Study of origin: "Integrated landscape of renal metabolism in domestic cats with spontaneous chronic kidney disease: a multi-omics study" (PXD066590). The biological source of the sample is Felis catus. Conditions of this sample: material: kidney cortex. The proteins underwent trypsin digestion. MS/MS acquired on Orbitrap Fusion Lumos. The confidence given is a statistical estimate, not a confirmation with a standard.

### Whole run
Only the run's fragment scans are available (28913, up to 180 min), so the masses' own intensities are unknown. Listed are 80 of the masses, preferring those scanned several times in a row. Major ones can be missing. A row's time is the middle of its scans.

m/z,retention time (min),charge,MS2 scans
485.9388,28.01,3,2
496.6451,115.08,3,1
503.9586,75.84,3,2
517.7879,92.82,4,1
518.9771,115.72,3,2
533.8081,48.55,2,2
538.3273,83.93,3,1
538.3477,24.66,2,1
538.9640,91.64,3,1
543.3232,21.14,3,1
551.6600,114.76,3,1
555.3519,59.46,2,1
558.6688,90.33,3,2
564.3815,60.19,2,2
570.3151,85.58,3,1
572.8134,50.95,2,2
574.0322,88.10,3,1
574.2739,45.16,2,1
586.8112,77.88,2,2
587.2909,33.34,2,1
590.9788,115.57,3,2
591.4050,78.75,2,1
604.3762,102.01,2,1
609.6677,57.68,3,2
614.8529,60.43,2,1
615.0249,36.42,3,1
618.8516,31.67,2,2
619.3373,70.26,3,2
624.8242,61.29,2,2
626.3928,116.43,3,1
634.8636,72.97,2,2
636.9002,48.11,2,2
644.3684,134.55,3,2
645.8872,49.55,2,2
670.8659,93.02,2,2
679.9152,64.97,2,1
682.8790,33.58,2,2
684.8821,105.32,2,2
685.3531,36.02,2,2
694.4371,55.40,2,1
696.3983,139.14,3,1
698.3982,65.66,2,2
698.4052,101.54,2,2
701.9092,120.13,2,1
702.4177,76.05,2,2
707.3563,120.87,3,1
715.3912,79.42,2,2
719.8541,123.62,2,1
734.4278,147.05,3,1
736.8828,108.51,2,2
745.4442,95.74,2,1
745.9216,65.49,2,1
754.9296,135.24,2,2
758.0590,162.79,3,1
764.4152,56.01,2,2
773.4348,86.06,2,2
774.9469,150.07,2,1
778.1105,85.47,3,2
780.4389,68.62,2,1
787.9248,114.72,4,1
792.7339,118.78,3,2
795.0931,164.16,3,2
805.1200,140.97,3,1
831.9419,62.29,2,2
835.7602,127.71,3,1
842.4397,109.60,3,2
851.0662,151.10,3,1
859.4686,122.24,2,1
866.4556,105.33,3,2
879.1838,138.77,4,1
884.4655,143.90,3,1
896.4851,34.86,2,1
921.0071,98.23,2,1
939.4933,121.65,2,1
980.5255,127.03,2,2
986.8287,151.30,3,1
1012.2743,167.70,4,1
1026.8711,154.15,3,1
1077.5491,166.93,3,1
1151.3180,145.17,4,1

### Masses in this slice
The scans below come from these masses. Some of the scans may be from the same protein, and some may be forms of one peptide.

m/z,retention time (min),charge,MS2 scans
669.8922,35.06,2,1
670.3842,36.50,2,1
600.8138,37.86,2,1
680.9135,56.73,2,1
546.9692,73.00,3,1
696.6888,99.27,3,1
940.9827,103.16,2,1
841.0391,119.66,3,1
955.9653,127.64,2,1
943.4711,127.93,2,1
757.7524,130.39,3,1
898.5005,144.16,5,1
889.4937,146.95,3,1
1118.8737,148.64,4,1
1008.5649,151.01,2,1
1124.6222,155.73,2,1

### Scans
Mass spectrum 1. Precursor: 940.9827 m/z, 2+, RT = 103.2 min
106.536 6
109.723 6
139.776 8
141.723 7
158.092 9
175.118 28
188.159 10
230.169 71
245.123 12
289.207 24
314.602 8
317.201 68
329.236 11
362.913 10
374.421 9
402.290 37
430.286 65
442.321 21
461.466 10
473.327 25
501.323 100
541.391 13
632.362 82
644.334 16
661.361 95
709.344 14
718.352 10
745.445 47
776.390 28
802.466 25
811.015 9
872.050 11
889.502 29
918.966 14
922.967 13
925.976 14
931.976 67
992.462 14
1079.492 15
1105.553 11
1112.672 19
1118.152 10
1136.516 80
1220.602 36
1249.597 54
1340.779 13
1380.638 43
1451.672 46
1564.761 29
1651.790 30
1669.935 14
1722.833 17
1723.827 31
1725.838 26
Match: (tmt)-SLAMLGSSEDNTALSR
Confidence: 0.99
Assigned peaks:
158.092 y(1)-NH3
175.118 y(1)
230.169 tag ion
245.123 y(2)-NH3
289.207 a(1)
317.201 b(1)
402.290 a(2)
430.286 b(2)
473.327 a(3)
501.323 b(3)
632.362 b(4)
644.334 y(6)-NH3
661.361 y(6)
745.445 b(5)
776.390 y(7)
802.466 b(6)
889.502 b(7)
931.976 precursor-H2O++
992.462 y(9)
1079.492 y(10)
1136.516 y(11)
1220.602 b(10)
1249.597 y(12)
1380.638 y(13)
1451.672 y(14)
1564.761 y(15)

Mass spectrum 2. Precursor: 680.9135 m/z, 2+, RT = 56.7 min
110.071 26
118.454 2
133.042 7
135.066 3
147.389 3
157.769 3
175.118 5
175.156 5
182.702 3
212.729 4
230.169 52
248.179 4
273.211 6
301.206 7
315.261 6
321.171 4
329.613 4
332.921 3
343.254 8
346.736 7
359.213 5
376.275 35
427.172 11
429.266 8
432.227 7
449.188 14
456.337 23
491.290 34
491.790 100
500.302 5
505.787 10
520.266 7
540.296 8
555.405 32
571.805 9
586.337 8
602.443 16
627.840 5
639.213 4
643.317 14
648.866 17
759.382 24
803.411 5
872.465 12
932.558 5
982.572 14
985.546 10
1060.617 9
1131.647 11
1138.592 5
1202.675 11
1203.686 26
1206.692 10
Match: (tmt)-AGAAGSDLLK(tmt)
Confidence: 0.99
Assigned peaks:
230.169 tag ion
273.211 a(1)
301.206 b(1)
376.275 y(1)
429.266 b(3)
500.302 b(4)
602.443 y(3)
759.382 b(7)
872.465 b(8)
932.558 y(7)
985.546 b(9)
1060.617 y(9)

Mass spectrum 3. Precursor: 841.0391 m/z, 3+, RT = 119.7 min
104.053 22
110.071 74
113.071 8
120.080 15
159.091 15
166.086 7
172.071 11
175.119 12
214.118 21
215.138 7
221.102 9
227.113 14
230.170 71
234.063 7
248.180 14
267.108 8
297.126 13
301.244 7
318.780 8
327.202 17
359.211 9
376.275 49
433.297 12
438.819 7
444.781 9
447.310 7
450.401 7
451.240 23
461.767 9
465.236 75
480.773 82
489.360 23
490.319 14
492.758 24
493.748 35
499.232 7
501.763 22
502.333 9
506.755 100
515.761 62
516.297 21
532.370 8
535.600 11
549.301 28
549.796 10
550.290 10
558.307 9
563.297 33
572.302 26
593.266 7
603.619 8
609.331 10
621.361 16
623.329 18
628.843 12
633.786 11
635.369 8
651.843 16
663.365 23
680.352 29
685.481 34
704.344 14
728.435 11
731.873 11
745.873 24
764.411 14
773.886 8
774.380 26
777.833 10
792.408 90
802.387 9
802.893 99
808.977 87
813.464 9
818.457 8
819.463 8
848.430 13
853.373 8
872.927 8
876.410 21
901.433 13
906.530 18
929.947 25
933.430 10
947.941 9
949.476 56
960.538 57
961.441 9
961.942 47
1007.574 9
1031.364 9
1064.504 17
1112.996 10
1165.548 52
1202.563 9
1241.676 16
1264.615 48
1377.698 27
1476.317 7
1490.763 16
Match: (tmt)-EEK(tmt)DPGMGGMGGM(ox)GGGMGGGMF
Confidence: 0.99
Assigned peaks:
104.053 immonium M
120.080 immonium F
166.086 y(1)
172.071 int. GGG
230.170 tag ion
297.126 y(2)
359.211 b(1)
480.773 b(4)++
549.301 b(6)-NH3++
623.329 b(7)++
651.843 b(8)++
680.352 b(9)++
745.873 b(10)++
774.380 b(11)++
802.893 b(12)++
876.410 b(13)++
933.430 b(15)++
960.538 b(4)
961.942 b(16)++
1031.364 y(12)
1112.996 b(20)++

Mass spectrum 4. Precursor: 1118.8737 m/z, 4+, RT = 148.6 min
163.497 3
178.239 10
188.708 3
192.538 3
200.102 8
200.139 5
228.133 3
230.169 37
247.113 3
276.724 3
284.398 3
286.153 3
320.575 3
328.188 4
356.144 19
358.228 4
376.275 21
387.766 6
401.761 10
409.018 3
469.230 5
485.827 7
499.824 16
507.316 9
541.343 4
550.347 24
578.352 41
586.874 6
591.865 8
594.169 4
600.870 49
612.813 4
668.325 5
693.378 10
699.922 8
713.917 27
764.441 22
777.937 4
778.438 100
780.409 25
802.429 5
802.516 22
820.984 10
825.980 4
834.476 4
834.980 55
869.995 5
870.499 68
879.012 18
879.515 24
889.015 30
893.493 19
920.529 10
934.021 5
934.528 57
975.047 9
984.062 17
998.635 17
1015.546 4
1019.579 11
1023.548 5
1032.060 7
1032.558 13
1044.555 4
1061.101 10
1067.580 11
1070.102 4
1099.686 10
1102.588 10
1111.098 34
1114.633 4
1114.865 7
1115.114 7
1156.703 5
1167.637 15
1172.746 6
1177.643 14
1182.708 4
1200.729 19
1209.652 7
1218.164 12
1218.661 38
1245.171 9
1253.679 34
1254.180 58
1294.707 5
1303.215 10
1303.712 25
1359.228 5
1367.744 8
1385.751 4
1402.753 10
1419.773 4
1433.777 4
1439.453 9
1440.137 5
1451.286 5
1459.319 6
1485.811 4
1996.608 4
Match: (tmt)-QSK(tmt)PVTTPEEIAQVATISANGDK(tmt)EIGNIISDAMK(tmt)
Confidence: 0.99
Assigned peaks:
200.102 int. AQ
200.139 int. QV-CO
228.133 int. QV
230.169 tag ion
356.144 int. PEE
358.228 b(1)
376.275 y(1)
401.761 b(3)++
469.230 int. PEEI
499.824 b(5)++
507.316 y(2)
541.343 b(6)-H2O++
550.347 b(6)++
578.352 y(3)
591.865 b(7)-H2O++
600.870 b(7)++
668.325 int. PEEIAQ
693.378 y(4)
713.917 b(9)++
778.438 b(10)++
780.409 y(5)
802.516 b(3)
825.980 b(11)-H2O++
834.980 b(11)++
870.499 b(12)++
889.015 y(12)++
893.493 y(6)
934.528 b(13)++
975.047 y(14)++
984.062 b(14)++
998.635 b(5)
1019.579 b(15)++
1023.548 y(15)-NH3++
1032.060 y(15)++
1032.558 y(15)++ iso1
1061.101 b(16)-H2O++
1067.580 y(16)++
1070.102 b(16)++
1099.686 b(6)
1102.588 y(17)-NH3++
1111.098 y(17)++
1167.637 y(18)++
1177.643 y(9)
1200.729 b(7)
1209.652 y(19)-NH3++
1218.164 y(19)++
1245.171 y(20)-NH3++
1253.679 y(20)++
1254.180 b(20)-NH3++
1294.707 y(21)-NH3++
1303.215 y(21)++
1303.712 y(21)++ iso1
1402.753 y(23)++
1419.773 y(11)

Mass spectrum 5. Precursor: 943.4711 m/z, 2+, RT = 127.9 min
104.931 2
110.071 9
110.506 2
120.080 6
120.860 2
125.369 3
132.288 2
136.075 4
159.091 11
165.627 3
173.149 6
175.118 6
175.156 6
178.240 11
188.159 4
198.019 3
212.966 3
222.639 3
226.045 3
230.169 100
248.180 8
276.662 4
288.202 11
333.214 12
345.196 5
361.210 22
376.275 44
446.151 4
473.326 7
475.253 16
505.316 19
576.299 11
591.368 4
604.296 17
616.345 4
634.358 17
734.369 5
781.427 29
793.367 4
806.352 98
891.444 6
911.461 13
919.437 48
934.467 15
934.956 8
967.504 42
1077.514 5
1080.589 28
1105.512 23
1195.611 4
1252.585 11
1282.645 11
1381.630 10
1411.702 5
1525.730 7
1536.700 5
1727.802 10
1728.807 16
Match: (tmt)-MNESDIWFEEK(tmt)
Confidence: 0.99
Assigned peaks:
120.080 immonium F
159.091 immonium W
230.169 tag ion
333.214 a(1)
361.210 b(1)
376.275 y(1)
446.151 int. NESD
475.253 b(2)
505.316 y(2)
576.299 a(3)
604.296 b(3)
616.345 y(3)-H2O
634.358 y(3)
781.427 y(4)
806.352 b(5)
891.444 a(6)
919.437 b(6)
934.467 precursor-H2O++
934.956 precursor-NH3++
967.504 y(5)
1077.514 a(7)
1080.589 y(6)
1105.512 b(7)
1195.611 y(7)
1252.585 b(8)
1282.645 y(8)
1381.630 b(9)
1411.702 y(9)
1525.730 y(10)

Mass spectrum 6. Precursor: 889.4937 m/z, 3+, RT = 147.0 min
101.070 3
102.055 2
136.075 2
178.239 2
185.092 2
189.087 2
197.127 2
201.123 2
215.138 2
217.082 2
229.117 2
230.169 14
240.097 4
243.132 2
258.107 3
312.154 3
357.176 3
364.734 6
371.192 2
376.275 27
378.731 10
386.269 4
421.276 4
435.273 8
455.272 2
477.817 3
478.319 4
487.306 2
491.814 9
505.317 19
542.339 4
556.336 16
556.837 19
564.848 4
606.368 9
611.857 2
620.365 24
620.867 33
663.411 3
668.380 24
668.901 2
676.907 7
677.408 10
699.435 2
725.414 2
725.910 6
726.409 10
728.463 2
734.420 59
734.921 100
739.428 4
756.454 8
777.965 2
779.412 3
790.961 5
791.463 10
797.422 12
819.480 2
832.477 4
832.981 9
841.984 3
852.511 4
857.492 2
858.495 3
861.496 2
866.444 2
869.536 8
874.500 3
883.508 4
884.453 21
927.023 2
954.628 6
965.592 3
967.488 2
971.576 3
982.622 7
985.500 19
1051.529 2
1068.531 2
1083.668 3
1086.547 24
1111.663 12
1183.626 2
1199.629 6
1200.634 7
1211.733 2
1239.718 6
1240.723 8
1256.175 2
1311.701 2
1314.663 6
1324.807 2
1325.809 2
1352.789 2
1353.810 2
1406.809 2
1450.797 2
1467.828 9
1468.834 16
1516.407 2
Match: (tmt)-RIQEIIEQLDITTSEYEK(tmt)
Confidence: 0.99
Assigned peaks:
101.070 immonium Q
102.055 immonium E
136.075 immonium Y
189.087 int. TS
197.127 int. IT-H2O
201.123 int. LD-CO
215.138 int. IT
217.082 int. SE
229.117 int. LD
230.169 tag ion
240.097 int. QE-H2O
243.132 int. EI
258.107 int. QE
357.176 int. QLD
371.192 int. IQE
376.275 y(1)
378.731 b(4)++
386.269 b(1)
435.273 b(5)++
487.306 y(2)-H2O
491.814 b(6)++
505.317 y(2)
556.336 b(7)++
556.837 b(7)++ iso1
611.857 b(8)-NH3++
620.365 b(8)++
620.867 b(8)++ iso1
668.380 y(3)
676.907 b(9)++
677.408 b(9)++ iso1
725.414 b(10)-H2O++
725.910 b(10)-NH3++
728.463 a(4)
734.420 b(10)++
734.921 b(10)++ iso1
739.428 b(4)-NH3
756.454 b(4)
779.412 y(4)-H2O
790.961 b(11)++
791.463 b(11)++ iso1
797.422 y(4)
832.477 b(12)-H2O++
832.981 b(12)-H2O++ iso1
852.511 b(5)-NH3
866.444 y(5)-H2O
869.536 b(5)
884.453 y(5)
954.628 a(6)
965.592 b(6)-NH3
967.488 y(6)-H2O
982.622 b(6)
985.500 y(6)
1068.531 y(7)-H2O
1083.668 a(7)
1086.547 y(7)
1111.663 b(7)
1199.629 y(8)
1200.634 y(8) iso1
1211.733 a(8)
1239.718 b(8)
1240.723 b(8) iso1
1314.663 y(9)
1450.797 b(10)-NH3
1467.828 b(10)

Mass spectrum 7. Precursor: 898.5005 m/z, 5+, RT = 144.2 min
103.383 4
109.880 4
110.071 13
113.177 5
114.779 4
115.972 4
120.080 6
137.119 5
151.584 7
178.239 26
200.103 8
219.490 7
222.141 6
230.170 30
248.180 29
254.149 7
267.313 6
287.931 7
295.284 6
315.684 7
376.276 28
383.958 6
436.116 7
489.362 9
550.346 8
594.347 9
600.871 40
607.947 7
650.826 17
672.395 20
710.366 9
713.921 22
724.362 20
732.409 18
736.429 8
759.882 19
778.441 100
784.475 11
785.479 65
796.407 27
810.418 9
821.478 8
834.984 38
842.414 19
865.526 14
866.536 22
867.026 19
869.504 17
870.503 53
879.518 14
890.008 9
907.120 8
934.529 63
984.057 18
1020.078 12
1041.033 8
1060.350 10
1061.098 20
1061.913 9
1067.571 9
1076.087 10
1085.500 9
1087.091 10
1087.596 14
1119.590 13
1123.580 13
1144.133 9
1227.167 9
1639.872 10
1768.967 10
Against scan 4, this peptide measures about 16.00 Da heavier. Recurring here: that scan's b(7)++, b(9)++, b(10)++, b(11)++, b(12)++, b(13)++, b(14)++ and y(1). Shifted by that mass: that scan's y(3) to 594.347, y(5) to 796.407.
Match: (tmt)-QSK(tmt)PVTTPEEIAQVATISANGDK(tmt)EIGNIISDAM(ox)K(tmt)
Confidence: 0.90
Assigned peaks:
200.103 int. AQ
230.170 tag ion
376.276 y(1)
550.346 b(6)++
594.347 y(3)
600.871 b(7)++
713.921 b(9)++
732.409 y(5)-CH4SO
778.441 b(10)++
796.407 y(5)
834.984 b(11)++
870.503 b(12)++
934.529 b(13)++
984.057 b(14)++
1061.098 b(16)-H2O++
1119.590 y(8)-NH3

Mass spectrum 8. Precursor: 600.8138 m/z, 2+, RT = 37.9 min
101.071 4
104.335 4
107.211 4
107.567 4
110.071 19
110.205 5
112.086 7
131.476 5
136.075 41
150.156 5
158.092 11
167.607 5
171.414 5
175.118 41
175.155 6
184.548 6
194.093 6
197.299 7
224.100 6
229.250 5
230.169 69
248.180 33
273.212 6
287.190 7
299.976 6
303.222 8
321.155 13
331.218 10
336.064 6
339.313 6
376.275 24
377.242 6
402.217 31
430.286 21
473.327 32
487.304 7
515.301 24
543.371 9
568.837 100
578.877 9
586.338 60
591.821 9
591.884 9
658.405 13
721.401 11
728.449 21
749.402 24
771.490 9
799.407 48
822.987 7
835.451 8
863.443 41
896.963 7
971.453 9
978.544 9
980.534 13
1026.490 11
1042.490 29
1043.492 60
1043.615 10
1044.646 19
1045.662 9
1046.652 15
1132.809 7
Match: (tmt)-GDLAYNYR
Confidence: 0.99
Assigned peaks:
112.086 immonium R-NH3
136.075 immonium Y
158.092 y(1)-NH3
175.118 y(1)
230.169 tag ion
287.190 b(1)
321.155 y(2)-NH3
402.217 b(2)
487.304 a(3)
515.301 b(3)
586.338 b(4)
721.401 a(5)
749.402 b(5)
799.407 y(6)
835.451 a(6)
863.443 b(6)

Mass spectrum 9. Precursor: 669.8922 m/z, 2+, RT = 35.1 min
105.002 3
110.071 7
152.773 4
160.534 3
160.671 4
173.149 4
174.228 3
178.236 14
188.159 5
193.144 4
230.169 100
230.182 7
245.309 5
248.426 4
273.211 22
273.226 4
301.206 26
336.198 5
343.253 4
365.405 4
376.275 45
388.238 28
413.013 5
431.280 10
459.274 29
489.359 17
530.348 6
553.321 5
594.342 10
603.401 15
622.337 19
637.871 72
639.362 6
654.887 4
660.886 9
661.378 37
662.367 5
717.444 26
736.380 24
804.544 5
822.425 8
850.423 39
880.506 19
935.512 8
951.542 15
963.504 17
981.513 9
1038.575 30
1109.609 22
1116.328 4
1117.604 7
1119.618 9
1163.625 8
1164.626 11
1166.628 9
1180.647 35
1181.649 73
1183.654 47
Match: (tmt)-ASAYNNLK(tmt)
Confidence: 0.99
Assigned peaks:
230.169 tag ion
273.211 a(1)
301.206 b(1)
376.275 y(1)
388.238 b(2)
431.280 a(3)
459.274 b(3)
489.359 y(2)
594.342 a(4)
603.401 y(3)
622.337 b(4)
660.886 precursor-H2O++
661.378 precursor-NH3++
717.444 y(4)
736.380 b(5)
822.425 a(6)
850.423 b(6)
880.506 y(5)
935.512 a(7)
951.542 y(6)
963.504 b(7)
1038.575 y(7)

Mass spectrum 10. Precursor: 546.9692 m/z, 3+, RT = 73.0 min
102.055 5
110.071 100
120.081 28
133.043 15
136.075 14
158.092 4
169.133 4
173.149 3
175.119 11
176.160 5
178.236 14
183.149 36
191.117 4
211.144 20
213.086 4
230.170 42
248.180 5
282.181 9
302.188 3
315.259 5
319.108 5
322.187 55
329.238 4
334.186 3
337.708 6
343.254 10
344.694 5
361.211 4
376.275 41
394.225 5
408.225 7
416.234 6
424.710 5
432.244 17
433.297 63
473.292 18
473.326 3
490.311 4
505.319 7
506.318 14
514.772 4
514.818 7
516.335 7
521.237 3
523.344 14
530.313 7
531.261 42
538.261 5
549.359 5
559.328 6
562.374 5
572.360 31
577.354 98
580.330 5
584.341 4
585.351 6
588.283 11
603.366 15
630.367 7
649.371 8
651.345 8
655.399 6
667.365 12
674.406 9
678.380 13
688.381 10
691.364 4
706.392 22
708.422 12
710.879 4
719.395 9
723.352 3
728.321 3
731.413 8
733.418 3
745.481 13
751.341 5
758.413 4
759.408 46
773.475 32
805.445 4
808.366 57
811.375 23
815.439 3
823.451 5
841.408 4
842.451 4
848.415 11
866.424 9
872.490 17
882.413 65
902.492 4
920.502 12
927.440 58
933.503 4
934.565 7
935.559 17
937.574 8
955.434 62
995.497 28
Match: (tmt)-IYAPVC(cam)GTDGK(tmt)
Confidence: 0.99
Assigned peaks:
133.043 immonium C(cam)
136.075 immonium Y
230.170 tag ion
315.259 a(1)
319.108 int. C(cam)GT
343.254 b(1)
344.694 y(5)-H2O++
376.275 y(1)
424.710 y(6)-H2O++
433.297 y(2)
506.318 b(2)
530.313 y(3)-H2O
549.359 a(3)
577.354 b(3)
649.371 y(4)
674.406 b(4)
688.381 y(5)-H2O
706.392 y(5)
745.481 a(5)
773.475 b(5)
848.415 y(6)-H2O
866.424 y(6)
933.503 b(6)

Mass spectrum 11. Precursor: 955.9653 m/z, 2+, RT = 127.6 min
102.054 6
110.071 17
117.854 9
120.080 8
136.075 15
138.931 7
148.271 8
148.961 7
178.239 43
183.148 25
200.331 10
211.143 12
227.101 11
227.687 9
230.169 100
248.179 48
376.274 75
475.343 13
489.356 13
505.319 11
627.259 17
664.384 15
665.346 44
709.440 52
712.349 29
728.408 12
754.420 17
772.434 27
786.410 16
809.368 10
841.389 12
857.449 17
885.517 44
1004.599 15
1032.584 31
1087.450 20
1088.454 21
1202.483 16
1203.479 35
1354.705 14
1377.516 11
Match: (tmt)-FGYDEMDN(deam)GYLK(tmt)
Confidence: 0.90
Assigned peaks:
102.054 immonium E
120.080 immonium F
136.075 immonium Y
230.169 tag ion
376.274 y(1)
489.356 y(2)
709.440 y(4)
712.349 b(4)
841.389 b(5)
1087.450 b(7)
1088.454 b(7) iso1
1202.483 b(8)

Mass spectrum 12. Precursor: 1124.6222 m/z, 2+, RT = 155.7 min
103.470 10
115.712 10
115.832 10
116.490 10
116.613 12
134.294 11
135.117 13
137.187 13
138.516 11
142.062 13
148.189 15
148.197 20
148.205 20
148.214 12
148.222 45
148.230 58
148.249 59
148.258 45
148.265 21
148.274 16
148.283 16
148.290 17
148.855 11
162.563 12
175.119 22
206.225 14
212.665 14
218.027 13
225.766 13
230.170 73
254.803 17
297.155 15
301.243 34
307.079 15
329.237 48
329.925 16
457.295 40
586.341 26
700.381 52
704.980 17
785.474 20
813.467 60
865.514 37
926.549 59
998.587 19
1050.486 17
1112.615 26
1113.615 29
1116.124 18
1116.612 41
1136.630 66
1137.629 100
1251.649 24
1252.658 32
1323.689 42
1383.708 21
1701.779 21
Match: (tmt)-VQENLLAN(deam)GVDLVTYITR
Confidence: 0.98
Assigned peaks:
175.119 y(1)
230.170 tag ion
301.243 a(1)
329.237 b(1)
457.295 b(2)
586.341 b(3)
700.381 b(4)
785.474 a(5)
813.467 b(5)
865.514 y(7)
926.549 b(6)
1112.615 b(8)
1113.615 b(8) iso1
1136.630 y(10)
1251.649 y(11)
1252.658 y(11) iso1

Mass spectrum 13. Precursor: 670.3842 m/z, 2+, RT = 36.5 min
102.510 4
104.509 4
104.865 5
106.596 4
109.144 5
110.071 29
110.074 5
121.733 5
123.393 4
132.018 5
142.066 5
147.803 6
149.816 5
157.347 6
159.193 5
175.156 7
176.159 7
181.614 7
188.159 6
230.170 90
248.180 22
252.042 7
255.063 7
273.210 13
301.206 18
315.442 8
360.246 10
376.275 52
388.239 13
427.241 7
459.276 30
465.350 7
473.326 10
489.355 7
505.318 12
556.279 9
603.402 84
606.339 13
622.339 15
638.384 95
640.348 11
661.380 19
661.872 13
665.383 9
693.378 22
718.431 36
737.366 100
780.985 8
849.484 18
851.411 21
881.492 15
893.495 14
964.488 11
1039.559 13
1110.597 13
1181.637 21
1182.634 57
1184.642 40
Relative to scan 9, this peptide measures about 0.98 Da heavier. The peaks in common include scan 9's b(1), b(2), b(3), b(4), y(1), y(2) and y(3). Shifted by that mass: scan 9's b(5) to 737.366, b(6) to 851.411, b(7) to 964.488, y(4) to 718.431, y(5) to 881.492.
Match: (tmt)-ASAYN(deam)NLK(tmt)
Confidence: 0.99
Assigned peaks:
230.170 tag ion
273.210 a(1)
301.206 b(1)
360.246 a(2)
376.275 y(1)
388.239 b(2)
459.276 b(3)
489.355 y(2)
603.402 y(3)
622.339 b(4)
661.380 precursor-H2O++
661.872 precursor-NH3++
718.431 y(4)
737.366 b(5)
851.411 b(6)
881.492 y(5)
964.488 b(7)
1039.559 y(7)

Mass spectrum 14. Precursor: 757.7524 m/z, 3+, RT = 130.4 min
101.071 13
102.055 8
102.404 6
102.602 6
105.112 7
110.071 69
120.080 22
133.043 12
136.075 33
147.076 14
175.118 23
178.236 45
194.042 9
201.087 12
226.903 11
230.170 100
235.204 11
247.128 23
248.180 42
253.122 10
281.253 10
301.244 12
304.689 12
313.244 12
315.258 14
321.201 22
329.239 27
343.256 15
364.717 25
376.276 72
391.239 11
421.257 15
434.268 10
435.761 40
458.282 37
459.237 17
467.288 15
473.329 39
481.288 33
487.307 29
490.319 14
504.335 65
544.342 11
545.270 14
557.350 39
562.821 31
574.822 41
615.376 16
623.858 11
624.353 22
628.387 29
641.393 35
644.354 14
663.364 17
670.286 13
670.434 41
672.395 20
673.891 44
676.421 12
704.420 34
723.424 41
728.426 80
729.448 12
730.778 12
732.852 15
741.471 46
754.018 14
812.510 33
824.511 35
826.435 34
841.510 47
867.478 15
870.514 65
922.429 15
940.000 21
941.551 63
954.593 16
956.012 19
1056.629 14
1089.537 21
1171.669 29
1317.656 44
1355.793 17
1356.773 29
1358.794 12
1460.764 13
Match: (tmt)-VEVLAEAC(cam)TDLLSHQK(tmt)
Confidence: 0.99
Assigned peaks:
101.071 immonium Q
102.055 immonium E
110.071 immonium H
133.043 immonium C(cam)
230.170 tag ion
301.244 a(1)
321.201 y(3)++
329.239 b(1)
364.717 y(4)++
376.276 y(1)
421.257 y(5)++
458.282 b(2)
487.307 y(2)-NH3
504.335 y(2)
557.350 b(3)
641.393 y(3)
670.434 b(4)
728.426 y(4)
741.471 b(5)
841.510 y(5)
870.514 b(6)
941.551 b(7)
954.593 y(6)
1317.656 b(10)

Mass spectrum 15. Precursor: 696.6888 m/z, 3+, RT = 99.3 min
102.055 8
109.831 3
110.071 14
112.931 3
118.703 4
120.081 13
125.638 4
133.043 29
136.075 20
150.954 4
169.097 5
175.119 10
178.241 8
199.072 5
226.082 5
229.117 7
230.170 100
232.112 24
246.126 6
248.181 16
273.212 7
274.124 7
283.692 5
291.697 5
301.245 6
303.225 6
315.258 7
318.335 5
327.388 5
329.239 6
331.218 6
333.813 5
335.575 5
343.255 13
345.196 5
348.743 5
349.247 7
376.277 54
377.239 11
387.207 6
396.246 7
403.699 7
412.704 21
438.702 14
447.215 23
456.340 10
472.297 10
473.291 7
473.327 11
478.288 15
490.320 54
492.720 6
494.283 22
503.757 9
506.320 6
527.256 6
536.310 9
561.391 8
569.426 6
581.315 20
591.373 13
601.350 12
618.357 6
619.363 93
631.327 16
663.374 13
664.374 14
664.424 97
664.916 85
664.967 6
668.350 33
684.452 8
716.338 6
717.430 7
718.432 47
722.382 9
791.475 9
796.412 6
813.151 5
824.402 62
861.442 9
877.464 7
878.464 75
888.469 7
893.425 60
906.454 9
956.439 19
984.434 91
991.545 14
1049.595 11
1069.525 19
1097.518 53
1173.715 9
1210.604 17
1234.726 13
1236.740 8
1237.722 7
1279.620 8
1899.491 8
Match: (tmt)-TYSNEC(cam)LLC(cam)VENK(tmt)
Confidence: 0.99
Assigned peaks:
102.055 immonium E
133.043 immonium C(cam)
136.075 immonium Y
230.170 tag ion
303.225 a(1)
331.218 b(1)
376.277 y(1)
387.207 int. C(cam)LL
473.291 y(2)-NH3
490.320 y(2)
494.283 b(2)
581.315 b(3)
601.350 y(3)-H2O
619.363 y(3)
718.432 y(4)
796.412 a(5)
824.402 b(5)
861.442 y(5)-NH3
878.464 y(5)
956.439 a(6)
984.434 b(6)
991.545 y(6)
1069.525 a(7)
1097.518 b(7)
1210.604 b(8)

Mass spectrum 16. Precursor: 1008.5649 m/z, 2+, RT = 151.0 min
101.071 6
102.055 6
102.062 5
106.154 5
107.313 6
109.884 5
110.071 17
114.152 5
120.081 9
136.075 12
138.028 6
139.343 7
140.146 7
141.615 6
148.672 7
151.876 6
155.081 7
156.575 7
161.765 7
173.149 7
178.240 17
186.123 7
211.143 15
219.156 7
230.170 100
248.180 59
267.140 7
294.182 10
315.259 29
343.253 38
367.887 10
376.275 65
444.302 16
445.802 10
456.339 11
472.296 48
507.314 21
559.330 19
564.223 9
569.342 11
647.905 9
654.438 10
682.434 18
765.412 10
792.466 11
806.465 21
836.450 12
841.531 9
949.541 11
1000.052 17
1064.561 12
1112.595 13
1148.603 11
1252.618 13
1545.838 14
Match: (tmt)-LEPIWNEVGLEMK(tmt)
Confidence: 0.99
Assigned peaks:
102.055 immonium E
230.170 tag ion
315.259 a(1)
343.253 b(1)
376.275 y(1)
444.302 a(2)
472.296 b(2)
507.314 y(2)
569.342 b(3)
654.438 a(4)
682.434 b(4)
806.465 y(5)
1000.052 precursor-NH3++
1148.603 y(8)

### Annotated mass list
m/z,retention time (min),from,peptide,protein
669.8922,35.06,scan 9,(tmt)-ASAYNNLK(tmt),ATP6V1C1
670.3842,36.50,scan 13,(tmt)-ASAYN(deam)NLK(tmt),ATP6V1C1
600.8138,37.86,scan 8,(tmt)-GDLAYNYR,TMX3
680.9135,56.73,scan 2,(tmt)-AGAAGSDLLK(tmt),WDR11
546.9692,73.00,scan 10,(tmt)-IYAPVC(cam)GTDGK(tmt),SPINK1
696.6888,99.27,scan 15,(tmt)-TYSNEC(cam)LLC(cam)VENK(tmt),SPINK1
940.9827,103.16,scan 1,(tmt)-SLAMLGSSEDNTALSR,SNX1
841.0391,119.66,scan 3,(tmt)-EEK(tmt)DPGMGGMGGM(ox)GGGMGGGMF,"60 kDa heat shock protein, mitochondrial (A0ABI7YC12)"
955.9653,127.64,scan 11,(tmt)-FGYDEMDN(deam)GYLK(tmt),ACOX1
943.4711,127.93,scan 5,(tmt)-MNESDIWFEEK(tmt),SNX1
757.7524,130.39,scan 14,(tmt)-VEVLAEAC(cam)TDLLSHQK(tmt),PHKA2
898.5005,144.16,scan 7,(tmt)-QSK(tmt)PVTTPEEIAQVATISANGDK(tmt)EIGNIISDAM(ox)K(tmt),"60 kDa heat shock protein, mitochondrial (A0ABI7YC12)"
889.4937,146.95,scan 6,(tmt)-RIQEIIEQLDITTSEYEK(tmt),"60 kDa heat shock protein, mitochondrial (A0ABI7YC12)"
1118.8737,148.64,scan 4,(tmt)-QSK(tmt)PVTTPEEIAQVATISANGDK(tmt)EIGNIISDAMK(tmt),"60 kDa heat shock protein, mitochondrial (A0ABI7YC12)"
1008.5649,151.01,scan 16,(tmt)-LEPIWNEVGLEMK(tmt),TMX3
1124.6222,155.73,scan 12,(tmt)-VQENLLAN(deam)GVDLVTYITR,ATP6V1C1

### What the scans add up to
- Scans 1 and 5: 2 peptides of Sorting nexin-1 (SNX1, A0ABI8A4Z1). These scans cover residues 301-311 and 349-364 of its 521 residues.
- Scans 3, 4, 6 and 7: 3 peptides of 60 kDa heat shock protein, mitochondrial (A0ABI7YC12). These scans cover residues 158-191, 360-377 and 542-563 of its 563 residues.
- Scans 8 and 16: 2 peptides of protein disulfide-isomerase (TMX3, A0ABI7X3V7). These scans cover residues 127-139 and 175-182 of its 521 residues.
- Scans 9, 12 and 13: 2 peptides of V-type proton ATPase subunit C (ATP6V1C1, A0ABI7Y5Y2). These scans cover residues 87-104 and 140-147 of its 439 residues.
- Scans 10 and 15: 2 peptides of Serine protease inhibitor Kazal-type 1 (SPINK1, A0ABI7Z5B4). These scans cover residues 42-65 of its 65 residues.